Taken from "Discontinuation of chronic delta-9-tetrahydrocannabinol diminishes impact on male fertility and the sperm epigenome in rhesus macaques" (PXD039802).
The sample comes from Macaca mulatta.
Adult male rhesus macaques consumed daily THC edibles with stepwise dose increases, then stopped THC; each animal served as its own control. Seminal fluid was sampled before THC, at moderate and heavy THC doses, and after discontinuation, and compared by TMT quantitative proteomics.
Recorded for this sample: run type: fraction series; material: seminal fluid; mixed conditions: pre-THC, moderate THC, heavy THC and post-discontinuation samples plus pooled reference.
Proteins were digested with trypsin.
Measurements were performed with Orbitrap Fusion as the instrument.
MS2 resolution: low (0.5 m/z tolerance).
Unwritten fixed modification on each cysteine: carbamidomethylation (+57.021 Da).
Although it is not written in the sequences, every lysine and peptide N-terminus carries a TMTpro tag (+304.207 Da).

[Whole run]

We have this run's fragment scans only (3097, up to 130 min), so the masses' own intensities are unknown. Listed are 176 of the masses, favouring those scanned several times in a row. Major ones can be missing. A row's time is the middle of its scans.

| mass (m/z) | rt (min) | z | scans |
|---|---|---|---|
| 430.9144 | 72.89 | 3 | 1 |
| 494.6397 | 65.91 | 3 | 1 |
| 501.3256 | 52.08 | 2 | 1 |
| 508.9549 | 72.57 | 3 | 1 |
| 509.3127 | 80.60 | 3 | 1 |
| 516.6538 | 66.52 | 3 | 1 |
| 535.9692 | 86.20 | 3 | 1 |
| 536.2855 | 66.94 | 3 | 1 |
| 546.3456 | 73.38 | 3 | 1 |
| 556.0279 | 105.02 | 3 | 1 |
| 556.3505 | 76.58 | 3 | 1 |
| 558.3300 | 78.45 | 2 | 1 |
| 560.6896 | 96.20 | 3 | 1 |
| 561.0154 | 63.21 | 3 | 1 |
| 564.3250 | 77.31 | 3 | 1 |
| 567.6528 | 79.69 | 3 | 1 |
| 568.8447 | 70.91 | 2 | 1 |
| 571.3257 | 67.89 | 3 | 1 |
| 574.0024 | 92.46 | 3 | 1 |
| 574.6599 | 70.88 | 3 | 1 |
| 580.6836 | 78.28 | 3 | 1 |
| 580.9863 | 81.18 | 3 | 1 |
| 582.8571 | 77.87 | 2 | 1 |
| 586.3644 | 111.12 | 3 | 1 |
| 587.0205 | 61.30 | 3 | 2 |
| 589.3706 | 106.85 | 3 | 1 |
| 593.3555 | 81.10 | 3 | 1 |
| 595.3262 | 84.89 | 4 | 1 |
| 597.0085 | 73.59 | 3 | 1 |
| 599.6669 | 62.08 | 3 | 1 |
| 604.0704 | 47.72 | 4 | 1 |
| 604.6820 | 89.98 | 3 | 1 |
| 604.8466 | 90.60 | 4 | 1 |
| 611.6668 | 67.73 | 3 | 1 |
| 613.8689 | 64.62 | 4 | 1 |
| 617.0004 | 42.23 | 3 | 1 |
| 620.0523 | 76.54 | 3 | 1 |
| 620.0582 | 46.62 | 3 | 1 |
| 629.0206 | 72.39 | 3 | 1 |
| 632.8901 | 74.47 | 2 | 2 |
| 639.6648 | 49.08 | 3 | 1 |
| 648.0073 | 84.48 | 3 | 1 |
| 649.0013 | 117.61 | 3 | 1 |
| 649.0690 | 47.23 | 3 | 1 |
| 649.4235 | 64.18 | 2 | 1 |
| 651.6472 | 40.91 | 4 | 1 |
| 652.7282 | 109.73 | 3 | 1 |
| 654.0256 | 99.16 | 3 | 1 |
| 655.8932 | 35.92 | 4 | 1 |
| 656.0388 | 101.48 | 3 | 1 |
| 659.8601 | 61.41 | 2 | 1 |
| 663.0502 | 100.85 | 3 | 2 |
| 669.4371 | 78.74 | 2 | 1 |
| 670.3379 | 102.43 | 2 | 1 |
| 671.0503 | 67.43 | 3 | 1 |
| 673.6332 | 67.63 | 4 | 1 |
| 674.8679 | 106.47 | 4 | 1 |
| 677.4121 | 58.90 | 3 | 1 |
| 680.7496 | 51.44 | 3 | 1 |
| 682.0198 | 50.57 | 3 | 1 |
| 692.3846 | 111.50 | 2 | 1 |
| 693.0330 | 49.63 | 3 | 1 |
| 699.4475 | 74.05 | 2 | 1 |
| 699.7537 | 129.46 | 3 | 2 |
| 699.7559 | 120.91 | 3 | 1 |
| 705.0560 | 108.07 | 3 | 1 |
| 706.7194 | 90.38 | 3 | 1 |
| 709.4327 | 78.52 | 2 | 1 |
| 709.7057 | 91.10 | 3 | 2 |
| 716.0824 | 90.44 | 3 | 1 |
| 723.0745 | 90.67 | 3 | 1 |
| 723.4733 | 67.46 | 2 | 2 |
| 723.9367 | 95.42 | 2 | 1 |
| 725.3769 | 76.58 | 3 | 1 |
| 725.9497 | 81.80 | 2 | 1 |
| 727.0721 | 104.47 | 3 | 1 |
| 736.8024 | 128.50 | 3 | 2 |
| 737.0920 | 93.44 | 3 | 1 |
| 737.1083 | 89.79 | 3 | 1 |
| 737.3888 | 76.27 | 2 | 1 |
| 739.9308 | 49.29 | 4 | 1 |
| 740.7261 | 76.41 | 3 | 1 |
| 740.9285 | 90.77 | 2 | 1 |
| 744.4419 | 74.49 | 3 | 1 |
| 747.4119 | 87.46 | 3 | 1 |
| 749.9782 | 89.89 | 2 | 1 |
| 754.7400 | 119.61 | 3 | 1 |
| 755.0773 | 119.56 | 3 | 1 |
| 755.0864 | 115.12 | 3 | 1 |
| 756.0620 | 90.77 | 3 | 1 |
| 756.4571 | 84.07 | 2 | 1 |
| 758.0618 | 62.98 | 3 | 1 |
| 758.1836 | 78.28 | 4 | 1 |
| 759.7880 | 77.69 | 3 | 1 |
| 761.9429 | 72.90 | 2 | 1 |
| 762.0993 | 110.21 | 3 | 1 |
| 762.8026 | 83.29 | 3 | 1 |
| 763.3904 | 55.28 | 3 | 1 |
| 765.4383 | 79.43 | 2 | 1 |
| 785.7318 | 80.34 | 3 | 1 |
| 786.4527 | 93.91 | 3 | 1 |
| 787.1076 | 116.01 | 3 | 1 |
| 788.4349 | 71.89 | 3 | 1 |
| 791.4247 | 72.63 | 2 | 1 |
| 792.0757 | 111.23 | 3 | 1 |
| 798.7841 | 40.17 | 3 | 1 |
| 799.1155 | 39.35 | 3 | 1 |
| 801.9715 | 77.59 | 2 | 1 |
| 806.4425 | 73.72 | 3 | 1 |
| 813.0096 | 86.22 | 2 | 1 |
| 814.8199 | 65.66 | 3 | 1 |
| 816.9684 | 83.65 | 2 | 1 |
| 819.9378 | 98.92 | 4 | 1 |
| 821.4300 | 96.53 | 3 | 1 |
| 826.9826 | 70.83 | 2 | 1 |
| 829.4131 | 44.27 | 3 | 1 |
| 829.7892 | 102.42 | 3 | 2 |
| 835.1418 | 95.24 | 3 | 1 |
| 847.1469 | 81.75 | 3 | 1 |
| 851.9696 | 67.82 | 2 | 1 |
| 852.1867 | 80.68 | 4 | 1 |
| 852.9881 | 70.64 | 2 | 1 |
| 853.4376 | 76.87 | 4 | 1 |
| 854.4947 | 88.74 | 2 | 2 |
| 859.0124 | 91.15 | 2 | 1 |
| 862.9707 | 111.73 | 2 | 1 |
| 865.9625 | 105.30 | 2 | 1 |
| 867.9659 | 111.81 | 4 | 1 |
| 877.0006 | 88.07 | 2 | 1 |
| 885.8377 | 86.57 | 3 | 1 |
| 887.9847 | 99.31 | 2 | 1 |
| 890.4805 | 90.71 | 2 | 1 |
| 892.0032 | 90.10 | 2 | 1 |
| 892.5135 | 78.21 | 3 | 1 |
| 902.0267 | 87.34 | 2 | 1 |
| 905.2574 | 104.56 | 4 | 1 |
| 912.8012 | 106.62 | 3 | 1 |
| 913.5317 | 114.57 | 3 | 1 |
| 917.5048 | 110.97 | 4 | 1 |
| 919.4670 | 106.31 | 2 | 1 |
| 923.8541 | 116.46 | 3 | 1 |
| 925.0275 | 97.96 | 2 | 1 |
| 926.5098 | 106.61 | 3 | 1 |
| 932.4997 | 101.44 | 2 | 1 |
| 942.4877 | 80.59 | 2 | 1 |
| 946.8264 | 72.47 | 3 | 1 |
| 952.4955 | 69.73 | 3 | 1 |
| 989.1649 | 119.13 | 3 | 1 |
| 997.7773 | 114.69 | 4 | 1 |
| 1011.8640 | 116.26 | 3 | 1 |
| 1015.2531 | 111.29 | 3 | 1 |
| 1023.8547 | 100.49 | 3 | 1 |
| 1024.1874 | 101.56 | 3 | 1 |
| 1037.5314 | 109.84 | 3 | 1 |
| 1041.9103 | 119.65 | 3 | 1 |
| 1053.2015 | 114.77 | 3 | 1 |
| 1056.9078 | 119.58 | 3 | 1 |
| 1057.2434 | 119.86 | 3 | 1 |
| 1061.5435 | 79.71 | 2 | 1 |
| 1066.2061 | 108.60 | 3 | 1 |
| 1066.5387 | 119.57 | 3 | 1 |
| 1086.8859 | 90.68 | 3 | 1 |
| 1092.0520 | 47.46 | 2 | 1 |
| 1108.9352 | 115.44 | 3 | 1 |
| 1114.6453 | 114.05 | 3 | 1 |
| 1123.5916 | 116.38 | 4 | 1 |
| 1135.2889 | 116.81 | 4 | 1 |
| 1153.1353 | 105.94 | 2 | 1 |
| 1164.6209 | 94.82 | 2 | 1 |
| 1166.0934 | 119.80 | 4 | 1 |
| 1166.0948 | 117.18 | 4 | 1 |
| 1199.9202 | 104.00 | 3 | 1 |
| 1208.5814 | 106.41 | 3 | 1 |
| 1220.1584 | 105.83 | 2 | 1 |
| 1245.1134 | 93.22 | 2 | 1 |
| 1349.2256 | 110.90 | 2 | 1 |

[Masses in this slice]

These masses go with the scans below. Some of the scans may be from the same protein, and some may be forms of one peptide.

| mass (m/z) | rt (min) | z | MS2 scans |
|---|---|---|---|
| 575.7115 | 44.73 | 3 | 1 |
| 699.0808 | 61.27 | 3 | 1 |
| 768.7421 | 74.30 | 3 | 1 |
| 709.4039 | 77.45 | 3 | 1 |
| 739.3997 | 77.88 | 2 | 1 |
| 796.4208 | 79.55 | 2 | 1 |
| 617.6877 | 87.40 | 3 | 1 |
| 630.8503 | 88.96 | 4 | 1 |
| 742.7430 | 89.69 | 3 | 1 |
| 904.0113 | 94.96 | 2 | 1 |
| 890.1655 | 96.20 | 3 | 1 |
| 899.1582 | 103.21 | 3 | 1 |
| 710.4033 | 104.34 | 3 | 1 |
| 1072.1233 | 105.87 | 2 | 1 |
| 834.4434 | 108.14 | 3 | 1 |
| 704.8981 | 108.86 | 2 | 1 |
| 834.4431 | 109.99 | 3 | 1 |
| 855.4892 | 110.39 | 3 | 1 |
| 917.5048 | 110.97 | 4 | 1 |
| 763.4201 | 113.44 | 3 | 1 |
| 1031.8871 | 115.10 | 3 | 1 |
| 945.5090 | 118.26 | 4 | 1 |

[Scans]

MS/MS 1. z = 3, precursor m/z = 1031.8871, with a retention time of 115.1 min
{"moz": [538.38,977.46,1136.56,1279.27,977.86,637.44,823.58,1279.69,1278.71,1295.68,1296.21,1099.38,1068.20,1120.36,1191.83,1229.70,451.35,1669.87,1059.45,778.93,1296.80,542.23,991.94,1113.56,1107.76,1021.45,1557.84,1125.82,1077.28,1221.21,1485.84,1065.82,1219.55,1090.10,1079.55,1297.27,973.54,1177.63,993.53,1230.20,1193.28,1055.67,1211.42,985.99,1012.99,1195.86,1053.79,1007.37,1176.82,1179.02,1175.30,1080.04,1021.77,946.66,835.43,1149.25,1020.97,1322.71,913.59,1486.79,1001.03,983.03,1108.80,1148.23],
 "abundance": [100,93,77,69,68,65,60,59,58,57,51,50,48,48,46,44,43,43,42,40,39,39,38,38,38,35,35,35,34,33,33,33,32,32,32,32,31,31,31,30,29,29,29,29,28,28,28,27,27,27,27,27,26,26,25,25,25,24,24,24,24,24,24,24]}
Peptide call: YSPQNSDYLLALSTENGLWVSK
Confidence in the match: fairly high
Not ruled out: none in contention
From: Sortilin (SORT1, A0A1D5QVV8)
Peak identities: 451.35 = y1; 538.38 = y2; 637.44 = y3; 778.93 = b11²⁺; 823.58 = y4; 835.43 = b12²⁺; 993.53 = y6; 1079.55 = b17²⁺; 1107.76 = y7; 1108.80 = y7 isotope; 1136.56 = b18²⁺; 1278.71 = b20²⁺; 1485.84 = b10; 1486.79 = b10 isotope; 1669.87 = b12

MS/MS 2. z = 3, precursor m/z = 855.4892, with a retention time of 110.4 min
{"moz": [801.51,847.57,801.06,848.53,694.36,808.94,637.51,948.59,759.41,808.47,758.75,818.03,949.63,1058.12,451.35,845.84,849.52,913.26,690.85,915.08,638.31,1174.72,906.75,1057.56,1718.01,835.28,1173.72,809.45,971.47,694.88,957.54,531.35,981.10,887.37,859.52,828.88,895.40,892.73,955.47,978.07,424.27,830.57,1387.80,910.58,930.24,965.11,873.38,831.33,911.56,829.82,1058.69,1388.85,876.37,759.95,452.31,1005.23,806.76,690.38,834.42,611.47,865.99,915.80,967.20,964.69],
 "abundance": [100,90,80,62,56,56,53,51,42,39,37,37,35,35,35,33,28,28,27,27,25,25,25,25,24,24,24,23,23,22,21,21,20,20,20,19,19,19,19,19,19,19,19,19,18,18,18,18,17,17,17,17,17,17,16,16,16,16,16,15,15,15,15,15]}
Peptide call: no reliable match

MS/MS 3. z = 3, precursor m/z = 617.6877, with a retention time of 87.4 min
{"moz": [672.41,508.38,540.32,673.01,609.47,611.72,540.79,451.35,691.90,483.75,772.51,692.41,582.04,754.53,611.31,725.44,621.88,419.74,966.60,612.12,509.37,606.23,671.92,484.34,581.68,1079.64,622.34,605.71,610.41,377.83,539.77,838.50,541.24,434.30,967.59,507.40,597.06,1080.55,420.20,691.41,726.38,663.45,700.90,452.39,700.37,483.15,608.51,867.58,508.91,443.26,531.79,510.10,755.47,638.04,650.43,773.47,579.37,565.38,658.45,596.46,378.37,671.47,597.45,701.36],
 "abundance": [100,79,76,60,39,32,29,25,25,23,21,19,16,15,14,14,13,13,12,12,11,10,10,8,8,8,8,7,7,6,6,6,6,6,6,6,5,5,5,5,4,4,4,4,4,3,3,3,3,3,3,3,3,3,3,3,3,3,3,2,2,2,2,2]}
Peptide call: M[+15.9949]CLLQITGYK
Confidence in the match: fairly high
Not ruled out: none in contention
From: ELMO domain containing 2 (ELMOD2, F6VUN8)
Peak identities: 419.74 = b4²⁺; 451.35 = y1; 483.75 = b5²⁺; 507.40 = y6²⁺; 540.32 = b6²⁺; 582.04 = b7-H2O²⁺; 596.46 = y2-H2O; 611.72 = prec-H2O³⁺; 671.47 = y3; 725.44 = b3; 726.38 = b3 isotope; 754.53 = y4-H2O; 772.51 = y4; 773.47 = y4 isotope; 838.50 = b4; 867.58 = y5-H2O; 966.60 = b5; 967.59 = b5 isotope; 1079.64 = b6; 1080.55 = b6 isotope

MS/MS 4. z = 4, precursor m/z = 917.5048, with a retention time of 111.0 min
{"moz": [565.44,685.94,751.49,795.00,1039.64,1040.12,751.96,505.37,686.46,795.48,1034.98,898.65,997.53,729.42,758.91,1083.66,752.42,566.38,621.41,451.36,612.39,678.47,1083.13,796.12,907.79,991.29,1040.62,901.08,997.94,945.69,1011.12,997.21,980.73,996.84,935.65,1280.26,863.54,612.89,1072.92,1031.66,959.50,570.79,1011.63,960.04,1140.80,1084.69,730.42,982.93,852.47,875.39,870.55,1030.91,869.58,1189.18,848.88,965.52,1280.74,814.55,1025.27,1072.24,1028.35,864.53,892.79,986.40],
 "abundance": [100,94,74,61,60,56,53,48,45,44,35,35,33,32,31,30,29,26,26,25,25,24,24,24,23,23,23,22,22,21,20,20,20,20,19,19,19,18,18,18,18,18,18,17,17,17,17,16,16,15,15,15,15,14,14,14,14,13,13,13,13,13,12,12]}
Peptide call: TVPPAVTGITFLSGGQSEEEASINLNAINK with an M+1 precursor
Confidence in the match: medium
Not ruled out: TVPPAVTGITFLSGGQ[+0.9840]SEEEASINLNAINK [very low]; TVPPAVTGITFLSGGQSEEEASIN[+0.9840]LNAINK [very low]
From: Fructose-bisphosphate aldolase (ALDOA, F6SYK0), if the peptide is right
Peak identities for the leading candidate: 451.36 = y1; 505.37 = b2; 565.44 = y2; 566.38 = y2 isotope; 678.47 = y3; 863.54 = y5; 864.53 = y5 isotope; 869.58 = b6; 959.50 = b17²⁺ or y6-NH3; 982.93 = y15²⁺; 1011.12 = y16²⁺; 1039.64 = y17²⁺; 1083.13 = y18²⁺; 1140.80 = b9

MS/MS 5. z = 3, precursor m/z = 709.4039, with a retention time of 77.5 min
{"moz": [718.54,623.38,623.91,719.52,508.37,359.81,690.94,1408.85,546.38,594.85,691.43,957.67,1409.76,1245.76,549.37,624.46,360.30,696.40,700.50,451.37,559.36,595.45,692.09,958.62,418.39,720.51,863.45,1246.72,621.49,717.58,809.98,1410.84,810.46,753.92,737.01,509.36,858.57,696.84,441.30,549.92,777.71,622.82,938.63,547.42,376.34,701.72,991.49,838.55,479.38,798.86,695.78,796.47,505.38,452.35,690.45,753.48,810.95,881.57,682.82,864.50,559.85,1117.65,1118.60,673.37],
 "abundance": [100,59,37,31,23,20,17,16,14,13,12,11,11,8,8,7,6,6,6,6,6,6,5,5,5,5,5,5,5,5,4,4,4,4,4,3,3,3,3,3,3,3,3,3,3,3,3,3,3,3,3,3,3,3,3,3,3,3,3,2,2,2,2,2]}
Peptide call: IQPTNVCAGYPLGK
Confidence in the match: high
Not ruled out: none in contention
From: Acrosin (ACR, F7G426)
Peak identities: 359.81 = y4²⁺; 418.39 = b1; 441.30 = y5²⁺; 451.37 = y1; 452.35 = y1 isotope; 505.38 = y7²⁺; 508.37 = y2; 509.36 = y2 isotope; 546.38 = b2; 547.42 = b2 isotope; 559.36 = b7²⁺; 594.85 = b8²⁺; 621.49 = y3; 623.38 = b9²⁺; 691.43 = y10²⁺; 700.50 = y4-H2O; 718.54 = y4; 719.52 = y4 isotope; 753.48 = b11²⁺; 809.98 = b12²⁺; 838.55 = b13²⁺; 858.57 = b5; 881.57 = y5; 938.63 = y6; 957.67 = b6; 958.62 = b6 isotope; 1117.65 = b7; 1245.76 = b9; 1246.72 = b9 isotope; 1408.85 = b10; 1409.76 = b10 isotope

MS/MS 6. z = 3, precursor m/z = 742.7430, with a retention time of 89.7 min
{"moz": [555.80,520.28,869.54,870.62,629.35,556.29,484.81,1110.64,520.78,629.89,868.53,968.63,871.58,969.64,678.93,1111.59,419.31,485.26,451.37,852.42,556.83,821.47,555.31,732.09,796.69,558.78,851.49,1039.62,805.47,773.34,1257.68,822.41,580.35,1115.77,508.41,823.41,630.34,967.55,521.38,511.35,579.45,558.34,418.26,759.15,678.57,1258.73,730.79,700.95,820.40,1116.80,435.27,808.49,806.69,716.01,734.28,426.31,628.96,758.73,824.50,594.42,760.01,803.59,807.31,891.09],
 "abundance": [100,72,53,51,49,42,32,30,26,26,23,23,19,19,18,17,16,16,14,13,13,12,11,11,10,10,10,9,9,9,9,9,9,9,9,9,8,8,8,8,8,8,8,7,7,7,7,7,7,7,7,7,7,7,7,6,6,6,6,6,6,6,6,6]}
Peptide call: FLFASVM[+15.9949]ADKDTTR
Confidence in the match: fairly high
Not ruled out: none in contention
From: Sortilin (SORT1, A0A1D5QVV8)
Peak identities: 520.28 = y6²⁺; 555.80 = y7²⁺; 558.78 = b7²⁺; 594.42 = b8²⁺; 629.35 = y8²⁺; 678.93 = y9²⁺; 1039.62 = y6; 1110.64 = y7; 1111.59 = y7 isotope; 1257.68 = y8; 1258.73 = y8 isotope

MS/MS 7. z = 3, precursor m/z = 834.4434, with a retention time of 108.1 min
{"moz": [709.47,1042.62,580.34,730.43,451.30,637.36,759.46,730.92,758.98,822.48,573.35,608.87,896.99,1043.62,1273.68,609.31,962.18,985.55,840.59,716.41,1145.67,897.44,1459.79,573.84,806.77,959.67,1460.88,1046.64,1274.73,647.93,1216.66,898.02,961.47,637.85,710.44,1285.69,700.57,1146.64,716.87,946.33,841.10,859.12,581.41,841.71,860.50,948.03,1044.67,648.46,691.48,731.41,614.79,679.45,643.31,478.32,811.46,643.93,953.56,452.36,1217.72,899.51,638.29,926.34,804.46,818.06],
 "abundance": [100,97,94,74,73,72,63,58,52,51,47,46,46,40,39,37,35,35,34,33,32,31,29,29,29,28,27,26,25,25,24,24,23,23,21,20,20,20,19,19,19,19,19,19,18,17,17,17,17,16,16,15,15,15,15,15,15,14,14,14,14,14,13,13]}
Peptide call: GPQICWVAGWGYIEEK
Confidence in the match: high
Not ruled out: none in contention
From: Acrosin (ACR, F7G426)
Peak identities: 451.30 = y1; 452.36 = y1 isotope; 580.34 = y2; 581.41 = y2 isotope; 608.87 = b8²⁺; 614.79 = y7²⁺; 637.36 = b9²⁺; 643.31 = y8²⁺; 691.48 = y3-H2O; 700.57 = b4; 709.47 = y3; 710.44 = y3 isotope; 730.43 = b10²⁺; 758.98 = b11²⁺; 804.46 = y4-H2O; 822.48 = y4; 840.59 = b12²⁺; 860.50 = b5; 896.99 = b13²⁺; 961.47 = b14²⁺; 985.55 = y5; 1042.62 = y6; 1043.62 = y6 isotope; 1046.64 = b6; 1145.67 = b7; 1146.64 = b7 isotope; 1216.66 = b8; 1217.72 = b8 isotope; 1273.68 = b9; 1274.73 = b9 isotope; 1285.69 = y8; 1459.79 = b10; 1460.88 = b10 isotope

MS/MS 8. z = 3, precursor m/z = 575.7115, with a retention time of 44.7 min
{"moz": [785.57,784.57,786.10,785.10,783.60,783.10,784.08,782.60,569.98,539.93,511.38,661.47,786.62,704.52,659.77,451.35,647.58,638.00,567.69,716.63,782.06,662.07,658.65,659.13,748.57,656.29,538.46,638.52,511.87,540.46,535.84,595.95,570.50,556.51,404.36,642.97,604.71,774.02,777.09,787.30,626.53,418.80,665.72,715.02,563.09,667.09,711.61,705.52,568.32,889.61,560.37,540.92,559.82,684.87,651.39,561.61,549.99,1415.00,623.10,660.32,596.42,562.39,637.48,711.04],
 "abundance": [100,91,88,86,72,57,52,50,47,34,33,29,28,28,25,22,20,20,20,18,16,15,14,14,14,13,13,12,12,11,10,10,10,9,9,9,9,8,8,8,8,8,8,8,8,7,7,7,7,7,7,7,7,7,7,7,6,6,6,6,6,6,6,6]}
Peptide call: VKGQGPVK
Confidence in the match: high
Not ruled out: none in contention
From: WAP four-disulfide core domain protein 5 (PI3, A0A5F8AMF6)
Peak identities: 404.36 = b1; 418.80 = b2²⁺; 451.35 = y1; 511.38 = b4²⁺; 539.93 = b5²⁺; 569.98 = prec-H2O³⁺; 638.00 = b7²⁺; 647.58 = y3; 661.47 = y7²⁺; 704.52 = y4; 705.52 = y4 isotope; 889.61 = y6

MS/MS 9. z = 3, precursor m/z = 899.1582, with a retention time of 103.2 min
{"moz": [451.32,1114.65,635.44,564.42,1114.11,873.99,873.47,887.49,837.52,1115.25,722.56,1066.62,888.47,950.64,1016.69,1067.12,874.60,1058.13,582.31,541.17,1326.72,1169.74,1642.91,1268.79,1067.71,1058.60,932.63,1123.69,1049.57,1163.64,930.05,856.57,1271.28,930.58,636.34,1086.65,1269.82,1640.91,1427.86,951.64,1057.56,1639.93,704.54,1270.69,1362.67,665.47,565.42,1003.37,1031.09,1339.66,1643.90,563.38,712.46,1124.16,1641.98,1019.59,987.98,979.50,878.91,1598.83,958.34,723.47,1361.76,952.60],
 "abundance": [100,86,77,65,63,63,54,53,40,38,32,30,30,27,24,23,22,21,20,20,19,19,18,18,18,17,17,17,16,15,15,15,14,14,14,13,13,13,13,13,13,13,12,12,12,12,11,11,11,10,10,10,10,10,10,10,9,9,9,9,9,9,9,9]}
Peptide call: TTQPGVQFYTGNFLDGTLK
Confidence in the match: high
Not ruled out: none in contention
From: Aldose 1-epimerase (GALM, F7GQT3)
Peak identities: 451.32 = y1; 564.42 = y2; 565.42 = y2 isotope; 635.44 = b3; 636.34 = b3 isotope; 665.47 = y3; 704.54 = y4-H2O; 722.56 = y4; 723.47 = y4 isotope; 837.52 = y5; 873.47 = b13²⁺; 930.05 = b14²⁺; 932.63 = y6-H2O; 950.64 = y6; 951.64 = y6 isotope; 1016.69 = b7; 1031.09 = y16²⁺; 1057.56 = b17-H2O²⁺; 1066.62 = b17²⁺; 1114.11 = b18-H2O²⁺; 1163.64 = b8; 1268.79 = y9; 1269.82 = y9 isotope; 1326.72 = b9; 1427.86 = b10; 1598.83 = b12

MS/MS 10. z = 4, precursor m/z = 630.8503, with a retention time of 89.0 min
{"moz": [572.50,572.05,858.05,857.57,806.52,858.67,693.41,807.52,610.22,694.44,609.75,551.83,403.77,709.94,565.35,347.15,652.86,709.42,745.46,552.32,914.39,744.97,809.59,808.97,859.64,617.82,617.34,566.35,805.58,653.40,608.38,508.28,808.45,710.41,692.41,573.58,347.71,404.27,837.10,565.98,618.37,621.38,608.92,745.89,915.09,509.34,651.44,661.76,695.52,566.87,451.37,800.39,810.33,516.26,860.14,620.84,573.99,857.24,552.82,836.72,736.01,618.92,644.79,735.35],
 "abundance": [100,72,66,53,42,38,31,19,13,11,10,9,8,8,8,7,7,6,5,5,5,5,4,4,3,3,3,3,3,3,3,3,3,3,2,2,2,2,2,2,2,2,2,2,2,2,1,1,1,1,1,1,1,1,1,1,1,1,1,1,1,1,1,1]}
Peptide call: LTDGDPTVGETNPLNIQK
Confidence in the match: low
Not ruled out: none in contention
From: Inter-alpha-trypsin inhibitor heavy chain H4 (ITIH4, Q3T052, Bos taurus), a common contaminant, if the peptide is right
Peak identities: 403.77 = y4²⁺ or b5²⁺; 572.05 = b9-H2O²⁺; 692.41 = y3; 709.42 = y10²⁺; 806.52 = y4; 807.52 = y4 isotope; 809.59 = y12²⁺; 858.05 = y13²⁺ or b14²⁺

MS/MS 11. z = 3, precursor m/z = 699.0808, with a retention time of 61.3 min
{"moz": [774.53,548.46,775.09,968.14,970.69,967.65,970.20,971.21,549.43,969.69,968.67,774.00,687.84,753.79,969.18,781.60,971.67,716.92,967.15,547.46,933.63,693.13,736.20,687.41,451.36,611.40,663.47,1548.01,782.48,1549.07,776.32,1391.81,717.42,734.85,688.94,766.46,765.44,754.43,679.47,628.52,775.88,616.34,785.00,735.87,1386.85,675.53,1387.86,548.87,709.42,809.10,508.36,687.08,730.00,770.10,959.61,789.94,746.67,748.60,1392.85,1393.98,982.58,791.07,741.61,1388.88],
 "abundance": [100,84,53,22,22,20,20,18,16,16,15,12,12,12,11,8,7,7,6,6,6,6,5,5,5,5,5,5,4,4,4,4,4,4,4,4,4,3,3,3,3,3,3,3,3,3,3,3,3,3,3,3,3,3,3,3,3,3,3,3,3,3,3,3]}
Peptide call: SSSISSFKDPK
Confidence in the match: high
Not ruled out: none in contention
From: Lymphocyte cytosolic protein 1 (LCP1, F7HQU5)
Peak identities: 548.46 = y2; 663.47 = y3; 679.47 = b4; 716.92 = b8²⁺; 766.46 = b5; 774.53 = b9²⁺; 809.10 = y9²⁺; 1548.01 = b9; 1549.07 = b9 isotope

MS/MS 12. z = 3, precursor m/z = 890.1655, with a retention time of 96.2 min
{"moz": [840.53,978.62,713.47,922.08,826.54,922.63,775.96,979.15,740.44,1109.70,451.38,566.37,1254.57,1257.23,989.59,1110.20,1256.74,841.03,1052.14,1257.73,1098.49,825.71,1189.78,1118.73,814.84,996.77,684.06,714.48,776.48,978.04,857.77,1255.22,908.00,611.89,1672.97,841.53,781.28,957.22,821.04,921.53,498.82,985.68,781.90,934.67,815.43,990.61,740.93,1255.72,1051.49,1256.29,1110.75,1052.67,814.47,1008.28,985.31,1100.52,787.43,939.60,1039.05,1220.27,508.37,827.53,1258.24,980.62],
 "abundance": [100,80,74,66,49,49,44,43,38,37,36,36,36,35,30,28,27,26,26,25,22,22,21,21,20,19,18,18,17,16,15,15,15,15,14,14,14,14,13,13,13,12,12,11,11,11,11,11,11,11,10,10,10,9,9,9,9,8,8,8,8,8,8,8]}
Peptide call: KMGAPESGLAEYLFDK
Confidence in the match: high
Not ruled out: none in contention
From: Ferritin (EGK_18740, G7N0L9)
Peak identities: 451.38 = y1; 498.82 = b4²⁺; 566.37 = y2; 611.89 = b6²⁺; 684.06 = b8²⁺; 713.47 = y3; 714.48 = y3 isotope; 740.44 = b9²⁺; 775.96 = b10²⁺; 826.54 = y4; 827.53 = y4 isotope; 840.53 = b11²⁺ or a2; 922.08 = b12²⁺; 978.62 = b13²⁺ or b4-H2O; 989.59 = y5; 990.61 = y5 isotope; 996.77 = b4; 1052.14 = b14²⁺; 1109.70 = b15²⁺; 1118.73 = y6; 1189.78 = y7; 1672.97 = y12

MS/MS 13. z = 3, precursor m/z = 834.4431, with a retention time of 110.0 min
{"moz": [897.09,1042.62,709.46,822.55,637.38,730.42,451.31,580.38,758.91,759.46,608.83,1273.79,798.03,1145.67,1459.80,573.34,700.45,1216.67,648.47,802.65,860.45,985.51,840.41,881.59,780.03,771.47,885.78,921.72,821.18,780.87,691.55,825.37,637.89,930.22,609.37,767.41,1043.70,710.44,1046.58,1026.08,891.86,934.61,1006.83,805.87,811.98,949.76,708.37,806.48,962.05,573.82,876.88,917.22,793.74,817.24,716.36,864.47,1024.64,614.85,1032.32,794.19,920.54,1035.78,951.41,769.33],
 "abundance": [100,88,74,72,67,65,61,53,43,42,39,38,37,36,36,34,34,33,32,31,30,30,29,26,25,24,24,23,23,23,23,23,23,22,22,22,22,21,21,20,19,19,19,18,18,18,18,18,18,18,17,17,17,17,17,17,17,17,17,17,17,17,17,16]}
Same precursor as scan 7, but 2 min later. Shared peaks include that scan's b13²⁺, y1, y2, y3, y4, y5, y6 and y7²⁺.
Peptide call: GPQICWVAGWGYIEEK
Confidence in the match: high
Not ruled out: none in contention
From: Acrosin (ACR, F7G426)
Peak identities: 451.31 = y1; 580.38 = y2; 608.83 = b8²⁺; 614.85 = y7²⁺; 637.38 = b9²⁺; 700.45 = b4; 709.46 = y3; 710.44 = y3 isotope; 730.42 = b10²⁺; 758.91 = b11²⁺; 822.55 = y4; 840.41 = b12²⁺; 860.45 = b5; 897.09 = b13²⁺; 985.51 = y5; 1024.64 = y6-H2O; 1026.08 = b15²⁺; 1042.62 = y6; 1043.70 = y6 isotope; 1046.58 = b6; 1145.67 = b7; 1216.67 = b8; 1273.79 = b9; 1459.80 = b10

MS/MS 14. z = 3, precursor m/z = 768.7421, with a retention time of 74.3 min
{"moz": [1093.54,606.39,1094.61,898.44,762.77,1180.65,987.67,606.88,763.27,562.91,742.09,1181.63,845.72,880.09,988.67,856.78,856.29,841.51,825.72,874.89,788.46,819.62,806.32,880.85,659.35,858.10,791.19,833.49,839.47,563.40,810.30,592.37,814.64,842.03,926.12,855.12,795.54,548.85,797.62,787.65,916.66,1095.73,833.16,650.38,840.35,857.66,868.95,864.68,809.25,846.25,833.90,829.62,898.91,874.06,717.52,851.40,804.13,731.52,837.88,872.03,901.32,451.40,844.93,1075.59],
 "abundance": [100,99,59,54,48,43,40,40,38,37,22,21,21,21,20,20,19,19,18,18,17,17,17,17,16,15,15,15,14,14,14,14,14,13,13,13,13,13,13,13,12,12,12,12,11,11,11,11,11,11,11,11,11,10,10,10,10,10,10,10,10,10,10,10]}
Peptide call: VLSIAQAHSPAFSCEQVR
Confidence in the match: fairly high
Not ruled out: none in contention
From: Monocyte differentiation antigen CD14 (EGK_16922, G7MUY7)
Peak identities: 562.91 = b8²⁺; 606.39 = b9²⁺; 659.35 = y11²⁺; 717.52 = b4; 762.77 = prec-H2O³⁺; 788.46 = b5; 916.66 = b6; 987.67 = b7; 988.67 = b7 isotope; 1093.54 = y9; 1094.61 = y9 isotope; 1180.65 = y10; 1181.63 = y10 isotope

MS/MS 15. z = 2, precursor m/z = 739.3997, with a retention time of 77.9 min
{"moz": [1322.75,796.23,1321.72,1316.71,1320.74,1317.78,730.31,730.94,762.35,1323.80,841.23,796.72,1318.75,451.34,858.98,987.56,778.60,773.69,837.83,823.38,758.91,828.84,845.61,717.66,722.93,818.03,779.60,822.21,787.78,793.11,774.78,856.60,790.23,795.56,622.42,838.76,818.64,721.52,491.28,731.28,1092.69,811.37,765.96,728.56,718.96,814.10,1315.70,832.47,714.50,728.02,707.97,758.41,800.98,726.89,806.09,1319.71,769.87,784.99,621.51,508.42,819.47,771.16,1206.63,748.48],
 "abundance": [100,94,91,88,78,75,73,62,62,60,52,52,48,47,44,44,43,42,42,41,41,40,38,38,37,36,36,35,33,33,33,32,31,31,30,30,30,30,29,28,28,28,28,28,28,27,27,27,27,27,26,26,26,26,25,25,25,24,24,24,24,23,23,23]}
Peptide call: WMNSLGVNPR
Confidence in the match: medium
Not ruled out: none in contention
From: Lymphocyte cytosolic protein 1 (LCP1, F7HQU5), if the peptide is right
Peak identities: 491.28 = b1; 622.42 = b2; 730.31 = prec-H2O²⁺; 823.38 = b4; 856.60 = y8; 987.56 = y9; 1092.69 = b7; 1206.63 = b8

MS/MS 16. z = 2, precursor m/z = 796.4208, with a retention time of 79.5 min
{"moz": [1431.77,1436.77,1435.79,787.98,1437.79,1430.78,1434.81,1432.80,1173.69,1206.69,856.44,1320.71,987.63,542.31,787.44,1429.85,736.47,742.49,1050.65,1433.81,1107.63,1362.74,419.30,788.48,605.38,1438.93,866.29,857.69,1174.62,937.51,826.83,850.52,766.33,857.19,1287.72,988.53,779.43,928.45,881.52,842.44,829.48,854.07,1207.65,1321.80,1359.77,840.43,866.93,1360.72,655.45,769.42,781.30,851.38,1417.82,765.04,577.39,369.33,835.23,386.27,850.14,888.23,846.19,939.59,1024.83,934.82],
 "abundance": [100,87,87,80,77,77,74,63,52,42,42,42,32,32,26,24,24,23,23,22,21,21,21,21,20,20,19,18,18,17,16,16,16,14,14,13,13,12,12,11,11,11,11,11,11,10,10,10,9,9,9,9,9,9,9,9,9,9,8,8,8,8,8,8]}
Peptide call: NWMNSLGVNPR
Confidence in the match: high
Not ruled out: none in contention
From: Lymphocyte cytosolic protein 1 (LCP1, F7HQU5)
Peak identities: 386.27 = y3; 419.30 = b1; 542.31 = y5; 577.39 = a2; 605.38 = b2; 655.45 = y6; 736.47 = b3; 742.49 = y7; 787.44 = prec-H2O²⁺; 850.52 = b4; 851.38 = b4 isotope; 856.44 = y8; 937.51 = b5; 987.63 = y9; 988.53 = y9 isotope; 1050.65 = b6; 1107.63 = b7; 1173.69 = y10; 1174.62 = y10 isotope; 1206.69 = b8; 1207.65 = b8 isotope; 1320.71 = b9; 1321.80 = b9 isotope; 1417.82 = b10

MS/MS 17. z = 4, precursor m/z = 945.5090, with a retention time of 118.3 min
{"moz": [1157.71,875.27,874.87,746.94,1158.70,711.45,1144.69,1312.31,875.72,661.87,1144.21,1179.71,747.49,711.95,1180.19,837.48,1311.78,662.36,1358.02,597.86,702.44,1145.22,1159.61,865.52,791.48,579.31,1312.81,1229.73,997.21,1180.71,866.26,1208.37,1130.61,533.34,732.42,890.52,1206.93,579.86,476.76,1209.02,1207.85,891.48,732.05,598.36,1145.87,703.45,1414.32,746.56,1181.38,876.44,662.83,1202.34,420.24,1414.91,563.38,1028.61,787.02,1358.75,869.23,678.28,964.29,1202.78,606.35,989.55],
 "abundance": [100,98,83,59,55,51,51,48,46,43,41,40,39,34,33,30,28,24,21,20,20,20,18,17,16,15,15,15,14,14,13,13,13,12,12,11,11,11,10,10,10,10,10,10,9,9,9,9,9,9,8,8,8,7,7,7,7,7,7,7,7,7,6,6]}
Peptide call: AYYHLLEQVAPKGDEEGIPAVVIDMSGLR
Confidence in the match: high
Not ruled out: none in contention
From: Lymphocyte cytosolic protein 1 (LCP1, F7HQU5)
Peak identities: 420.24 = b4²⁺; 476.76 = b5²⁺; 533.34 = b6²⁺; 563.38 = y5; 579.31 = y11²⁺; 597.86 = b7²⁺; 661.87 = b8²⁺; 678.28 = y6; 702.44 = b3; 703.45 = b3 isotope; 711.45 = b9²⁺; 732.42 = b14³⁺; 746.94 = b10²⁺; 791.48 = y7; 837.48 = b17³⁺; 875.27 = b18³⁺; 890.52 = y8; 989.55 = y9; 997.21 = b22³⁺; 1144.21 = y19²⁺; 1157.71 = y11; 1158.70 = y11 isotope; 1179.71 = y20²⁺; 1311.78 = b18²⁺; 1358.02 = y23²⁺; 1414.32 = y24²⁺

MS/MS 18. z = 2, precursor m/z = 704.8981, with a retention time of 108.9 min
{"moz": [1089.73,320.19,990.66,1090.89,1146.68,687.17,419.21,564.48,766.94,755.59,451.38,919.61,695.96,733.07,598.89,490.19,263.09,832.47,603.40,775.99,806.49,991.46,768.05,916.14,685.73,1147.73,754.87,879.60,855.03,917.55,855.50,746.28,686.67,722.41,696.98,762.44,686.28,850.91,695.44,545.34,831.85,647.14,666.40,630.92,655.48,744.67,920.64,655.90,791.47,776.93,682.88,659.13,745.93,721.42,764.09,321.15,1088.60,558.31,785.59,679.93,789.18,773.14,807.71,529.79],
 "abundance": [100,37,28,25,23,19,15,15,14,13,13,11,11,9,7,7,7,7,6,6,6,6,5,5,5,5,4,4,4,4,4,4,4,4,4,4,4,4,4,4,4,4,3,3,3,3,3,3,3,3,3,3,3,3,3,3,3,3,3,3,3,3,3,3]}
Peptide call: LMSGILAVGPM[+15.9949]
Confidence in the match: high
Not ruled out: none in contention
From: UPAR/Ly6 domain-containing protein (EGK_10689, G7NM75)
Peak identities: 263.09 = y2; 320.19 = y3; 419.21 = y4; 490.19 = y5; 603.40 = y6; 695.96 = prec-H2O²⁺; 806.49 = b5; 919.61 = b6; 920.64 = b6 isotope; 990.66 = b7; 1089.73 = b8; 1090.89 = b8 isotope; 1146.68 = b9; 1147.73 = b9 isotope

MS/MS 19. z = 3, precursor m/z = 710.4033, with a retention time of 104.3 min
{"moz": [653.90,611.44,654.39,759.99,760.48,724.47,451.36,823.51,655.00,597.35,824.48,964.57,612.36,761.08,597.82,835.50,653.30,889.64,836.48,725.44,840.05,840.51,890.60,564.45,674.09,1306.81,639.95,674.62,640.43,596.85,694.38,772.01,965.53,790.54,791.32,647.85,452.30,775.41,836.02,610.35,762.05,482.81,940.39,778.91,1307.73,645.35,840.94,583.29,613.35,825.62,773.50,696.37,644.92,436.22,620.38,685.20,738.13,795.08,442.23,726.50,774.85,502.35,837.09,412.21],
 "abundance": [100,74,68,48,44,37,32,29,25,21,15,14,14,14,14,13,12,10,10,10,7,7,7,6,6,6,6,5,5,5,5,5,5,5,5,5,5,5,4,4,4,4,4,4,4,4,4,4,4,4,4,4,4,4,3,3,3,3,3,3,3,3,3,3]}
Peptide call: DLFNAVGDGIVLCK
Confidence in the match: fairly high
Not ruled out: none in contention
From: Lymphocyte cytosolic protein 1 (LCP1, F7HQU5)
Peak identities: 451.36 = y1; 452.30 = y1 isotope; 502.35 = b7-H2O²⁺; 583.29 = y8²⁺; 597.35 = b9²⁺; 611.44 = y2; 612.36 = y2 isotope; 644.92 = b10-H2O²⁺; 653.90 = b10²⁺; 724.47 = y3; 759.99 = b12²⁺; 823.51 = y4; 824.48 = y4 isotope; 840.05 = b13²⁺; 964.57 = b6; 965.53 = b6 isotope; 1306.81 = b10; 1307.73 = b10 isotope

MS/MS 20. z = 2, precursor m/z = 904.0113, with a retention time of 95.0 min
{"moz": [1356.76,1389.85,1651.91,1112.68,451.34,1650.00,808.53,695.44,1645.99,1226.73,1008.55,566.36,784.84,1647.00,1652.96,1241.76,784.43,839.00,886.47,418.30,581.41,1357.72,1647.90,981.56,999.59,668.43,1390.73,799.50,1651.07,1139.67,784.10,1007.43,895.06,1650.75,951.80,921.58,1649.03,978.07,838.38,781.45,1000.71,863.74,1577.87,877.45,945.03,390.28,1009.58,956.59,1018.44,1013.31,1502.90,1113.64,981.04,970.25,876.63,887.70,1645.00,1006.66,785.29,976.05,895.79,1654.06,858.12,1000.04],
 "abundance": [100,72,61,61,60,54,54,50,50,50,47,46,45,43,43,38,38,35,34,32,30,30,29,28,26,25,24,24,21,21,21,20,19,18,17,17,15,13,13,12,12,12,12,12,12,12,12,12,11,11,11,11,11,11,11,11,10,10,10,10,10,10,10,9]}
Peptide call: LYSMSLLEDK
Confidence in the match: high
Not ruled out: none in contention
From: Carboxypeptidase (SCPEP1, H9ZBZ0)
Peak identities: 390.28 = a1; 418.30 = b1; 451.34 = y1; 566.36 = y2; 581.41 = b2; 668.43 = b3; 695.44 = y3; 781.45 = b4-H2O; 799.50 = b4; 808.53 = y4; 886.47 = b5; 895.06 = prec-H2O²⁺; 921.58 = y5; 981.56 = b6-H2O; 999.59 = b6; 1008.55 = y6; 1009.58 = y6 isotope; 1112.68 = b7; 1113.64 = b7 isotope; 1139.67 = y7; 1226.73 = y8; 1241.76 = b8; 1356.76 = b9; 1357.72 = b9 isotope; 1389.85 = y9; 1390.73 = y9 isotope

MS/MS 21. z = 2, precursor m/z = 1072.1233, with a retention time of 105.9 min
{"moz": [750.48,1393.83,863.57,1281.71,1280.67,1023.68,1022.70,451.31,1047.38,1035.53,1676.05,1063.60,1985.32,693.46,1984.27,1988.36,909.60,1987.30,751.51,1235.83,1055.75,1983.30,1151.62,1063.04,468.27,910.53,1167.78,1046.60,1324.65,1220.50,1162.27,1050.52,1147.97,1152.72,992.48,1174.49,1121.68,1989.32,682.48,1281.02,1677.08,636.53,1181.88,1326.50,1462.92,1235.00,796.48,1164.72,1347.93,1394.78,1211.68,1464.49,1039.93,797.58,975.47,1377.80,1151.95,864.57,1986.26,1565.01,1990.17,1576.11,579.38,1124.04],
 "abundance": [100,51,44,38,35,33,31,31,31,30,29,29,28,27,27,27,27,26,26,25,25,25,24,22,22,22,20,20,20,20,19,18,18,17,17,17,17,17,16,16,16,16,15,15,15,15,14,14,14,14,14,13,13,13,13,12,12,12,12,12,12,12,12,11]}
Peptide call: YTLNILEEIGGGQK
Confidence in the match: high
Not ruled out: none in contention
From: Lymphocyte cytosolic protein 1 (LCP1, F7HQU5)
Peak identities: 451.31 = y1; 468.27 = b1; 579.38 = y2; 636.53 = y3; 682.48 = b3; 693.46 = y4; 750.48 = y5; 751.51 = y5 isotope; 796.48 = b4; 863.57 = y6; 864.57 = y6 isotope; 909.60 = b5; 992.48 = y7; 1022.70 = b6; 1063.04 = prec-H2O²⁺; 1121.68 = y8; 1151.62 = b7; 1280.67 = b8; 1347.93 = y10; 1393.83 = b9; 1394.78 = b9 isotope; 1565.01 = b12; 1676.05 = y13; 1677.08 = y13 isotope

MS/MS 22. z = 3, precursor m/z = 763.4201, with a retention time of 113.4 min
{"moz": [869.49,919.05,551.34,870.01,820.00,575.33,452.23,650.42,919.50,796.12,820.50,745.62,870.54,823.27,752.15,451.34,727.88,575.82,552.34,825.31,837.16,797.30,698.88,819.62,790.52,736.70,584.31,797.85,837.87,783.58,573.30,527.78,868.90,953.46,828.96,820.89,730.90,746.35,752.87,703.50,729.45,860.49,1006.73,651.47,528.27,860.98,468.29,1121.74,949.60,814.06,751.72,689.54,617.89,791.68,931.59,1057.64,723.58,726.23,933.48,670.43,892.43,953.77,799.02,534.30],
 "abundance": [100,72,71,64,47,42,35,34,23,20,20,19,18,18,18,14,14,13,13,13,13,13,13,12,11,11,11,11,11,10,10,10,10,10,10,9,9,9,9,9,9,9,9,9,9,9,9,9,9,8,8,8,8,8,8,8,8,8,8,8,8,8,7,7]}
Peptide call: VWVTYTLDGGELVVNYR
Confidence in the match: fairly high
Not ruled out: none in contention
From: Aldose 1-epimerase (GALM, F7GQT3)
Peak identities: 452.23 = y3; 534.30 = y4-NH3; 551.34 = y4; 552.34 = y4 isotope; 617.89 = y11²⁺; 650.42 = y5; 651.47 = y5 isotope; 670.43 = b9²⁺; 689.54 = b3; 698.88 = b10²⁺; 790.52 = b4; 820.00 = b12²⁺; 869.49 = b13²⁺; 892.43 = y7; 919.05 = b14²⁺; 949.60 = y8; 953.46 = b5; 1006.73 = y9; 1057.64 = b16²⁺; 1121.74 = y10

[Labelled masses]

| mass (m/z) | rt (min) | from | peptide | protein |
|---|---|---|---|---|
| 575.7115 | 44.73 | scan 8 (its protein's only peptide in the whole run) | VKGQGPVK | PI3 (rests on one peptide) |
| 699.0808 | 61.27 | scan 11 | SSSISSFKDPK | LCP1 |
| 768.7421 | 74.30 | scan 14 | VLSIAQAHSPAFSCEQVR | Monocyte differentiation antigen CD14 (G7MUY7) |
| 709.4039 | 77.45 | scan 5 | IQPTNVCAGYPLGK | ACR |
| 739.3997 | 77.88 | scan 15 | WMNSLGVNPR (uncertain) | LCP1, if the peptide is right |
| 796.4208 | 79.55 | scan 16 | NWMNSLGVNPR | LCP1 |
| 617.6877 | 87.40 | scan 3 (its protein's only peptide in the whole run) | M[+15.9949]CLLQITGYK | ELMOD2 (rests on one peptide) |
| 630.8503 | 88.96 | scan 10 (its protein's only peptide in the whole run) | LTDGDPTVGETNPLNIQK (only a guess) | ITIH4 of Bos taurus, a contaminant, if the peptide is right (rests on one peptide) |
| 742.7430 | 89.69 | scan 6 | FLFASVM[+15.9949]ADKDTTR | SORT1 |
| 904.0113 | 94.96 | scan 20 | LYSMSLLEDK | SCPEP1 |
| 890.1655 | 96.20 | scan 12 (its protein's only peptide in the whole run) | KMGAPESGLAEYLFDK | Ferritin (G7N0L9) (rests on one peptide) |
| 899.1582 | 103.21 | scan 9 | TTQPGVQFYTGNFLDGTLK | GALM |
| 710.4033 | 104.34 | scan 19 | DLFNAVGDGIVLCK | LCP1 |
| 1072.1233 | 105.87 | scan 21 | YTLNILEEIGGGQK | LCP1 |
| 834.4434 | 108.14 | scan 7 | GPQICWVAGWGYIEEK | ACR |
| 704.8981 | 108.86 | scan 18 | LMSGILAVGPM[+15.9949] | UPAR/Ly6 domain-containing protein (G7NM75) |
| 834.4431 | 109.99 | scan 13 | GPQICWVAGWGYIEEK | ACR |
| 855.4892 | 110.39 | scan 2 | unknown | - |
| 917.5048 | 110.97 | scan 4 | TVPPAVTGITFLSGGQSEEEASINLNAINK with an M+1 precursor (uncertain) | ALDOA, if the peptide is right |
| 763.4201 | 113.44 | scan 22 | VWVTYTLDGGELVVNYR | GALM |
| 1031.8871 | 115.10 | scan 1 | YSPQNSDYLLALSTENGLWVSK | SORT1 |
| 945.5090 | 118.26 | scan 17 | AYYHLLEQVAPKGDEEGIPAVVIDMSGLR | LCP1 |

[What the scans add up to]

- Scans 1 and 6: 2 peptides of Sortilin (SORT1, A0A1D5QVV8). These scans cover residues 265-286 and 355-368 of its 878 residues.
- Scans 5, 7 and 13: 2 peptides of Acrosin (ACR, F7G426). These scans cover residues 173-188 and 219-232 of its 419 residues.
- Scans 9 and 22: 2 peptides of Aldose 1-epimerase (GALM, F7GQT3). These scans cover residues 146-162 and 273-291 of its 342 residues.
- Scans 11, 16, 17, 19 and 21: 5 peptides of Lymphocyte cytosolic protein 1 (LCP1, F7HQU5). These scans cover residues 152-165, 307-335, 411-421, 511-524 and 544-554 of its 636 residues. Scan 15 may belong here too.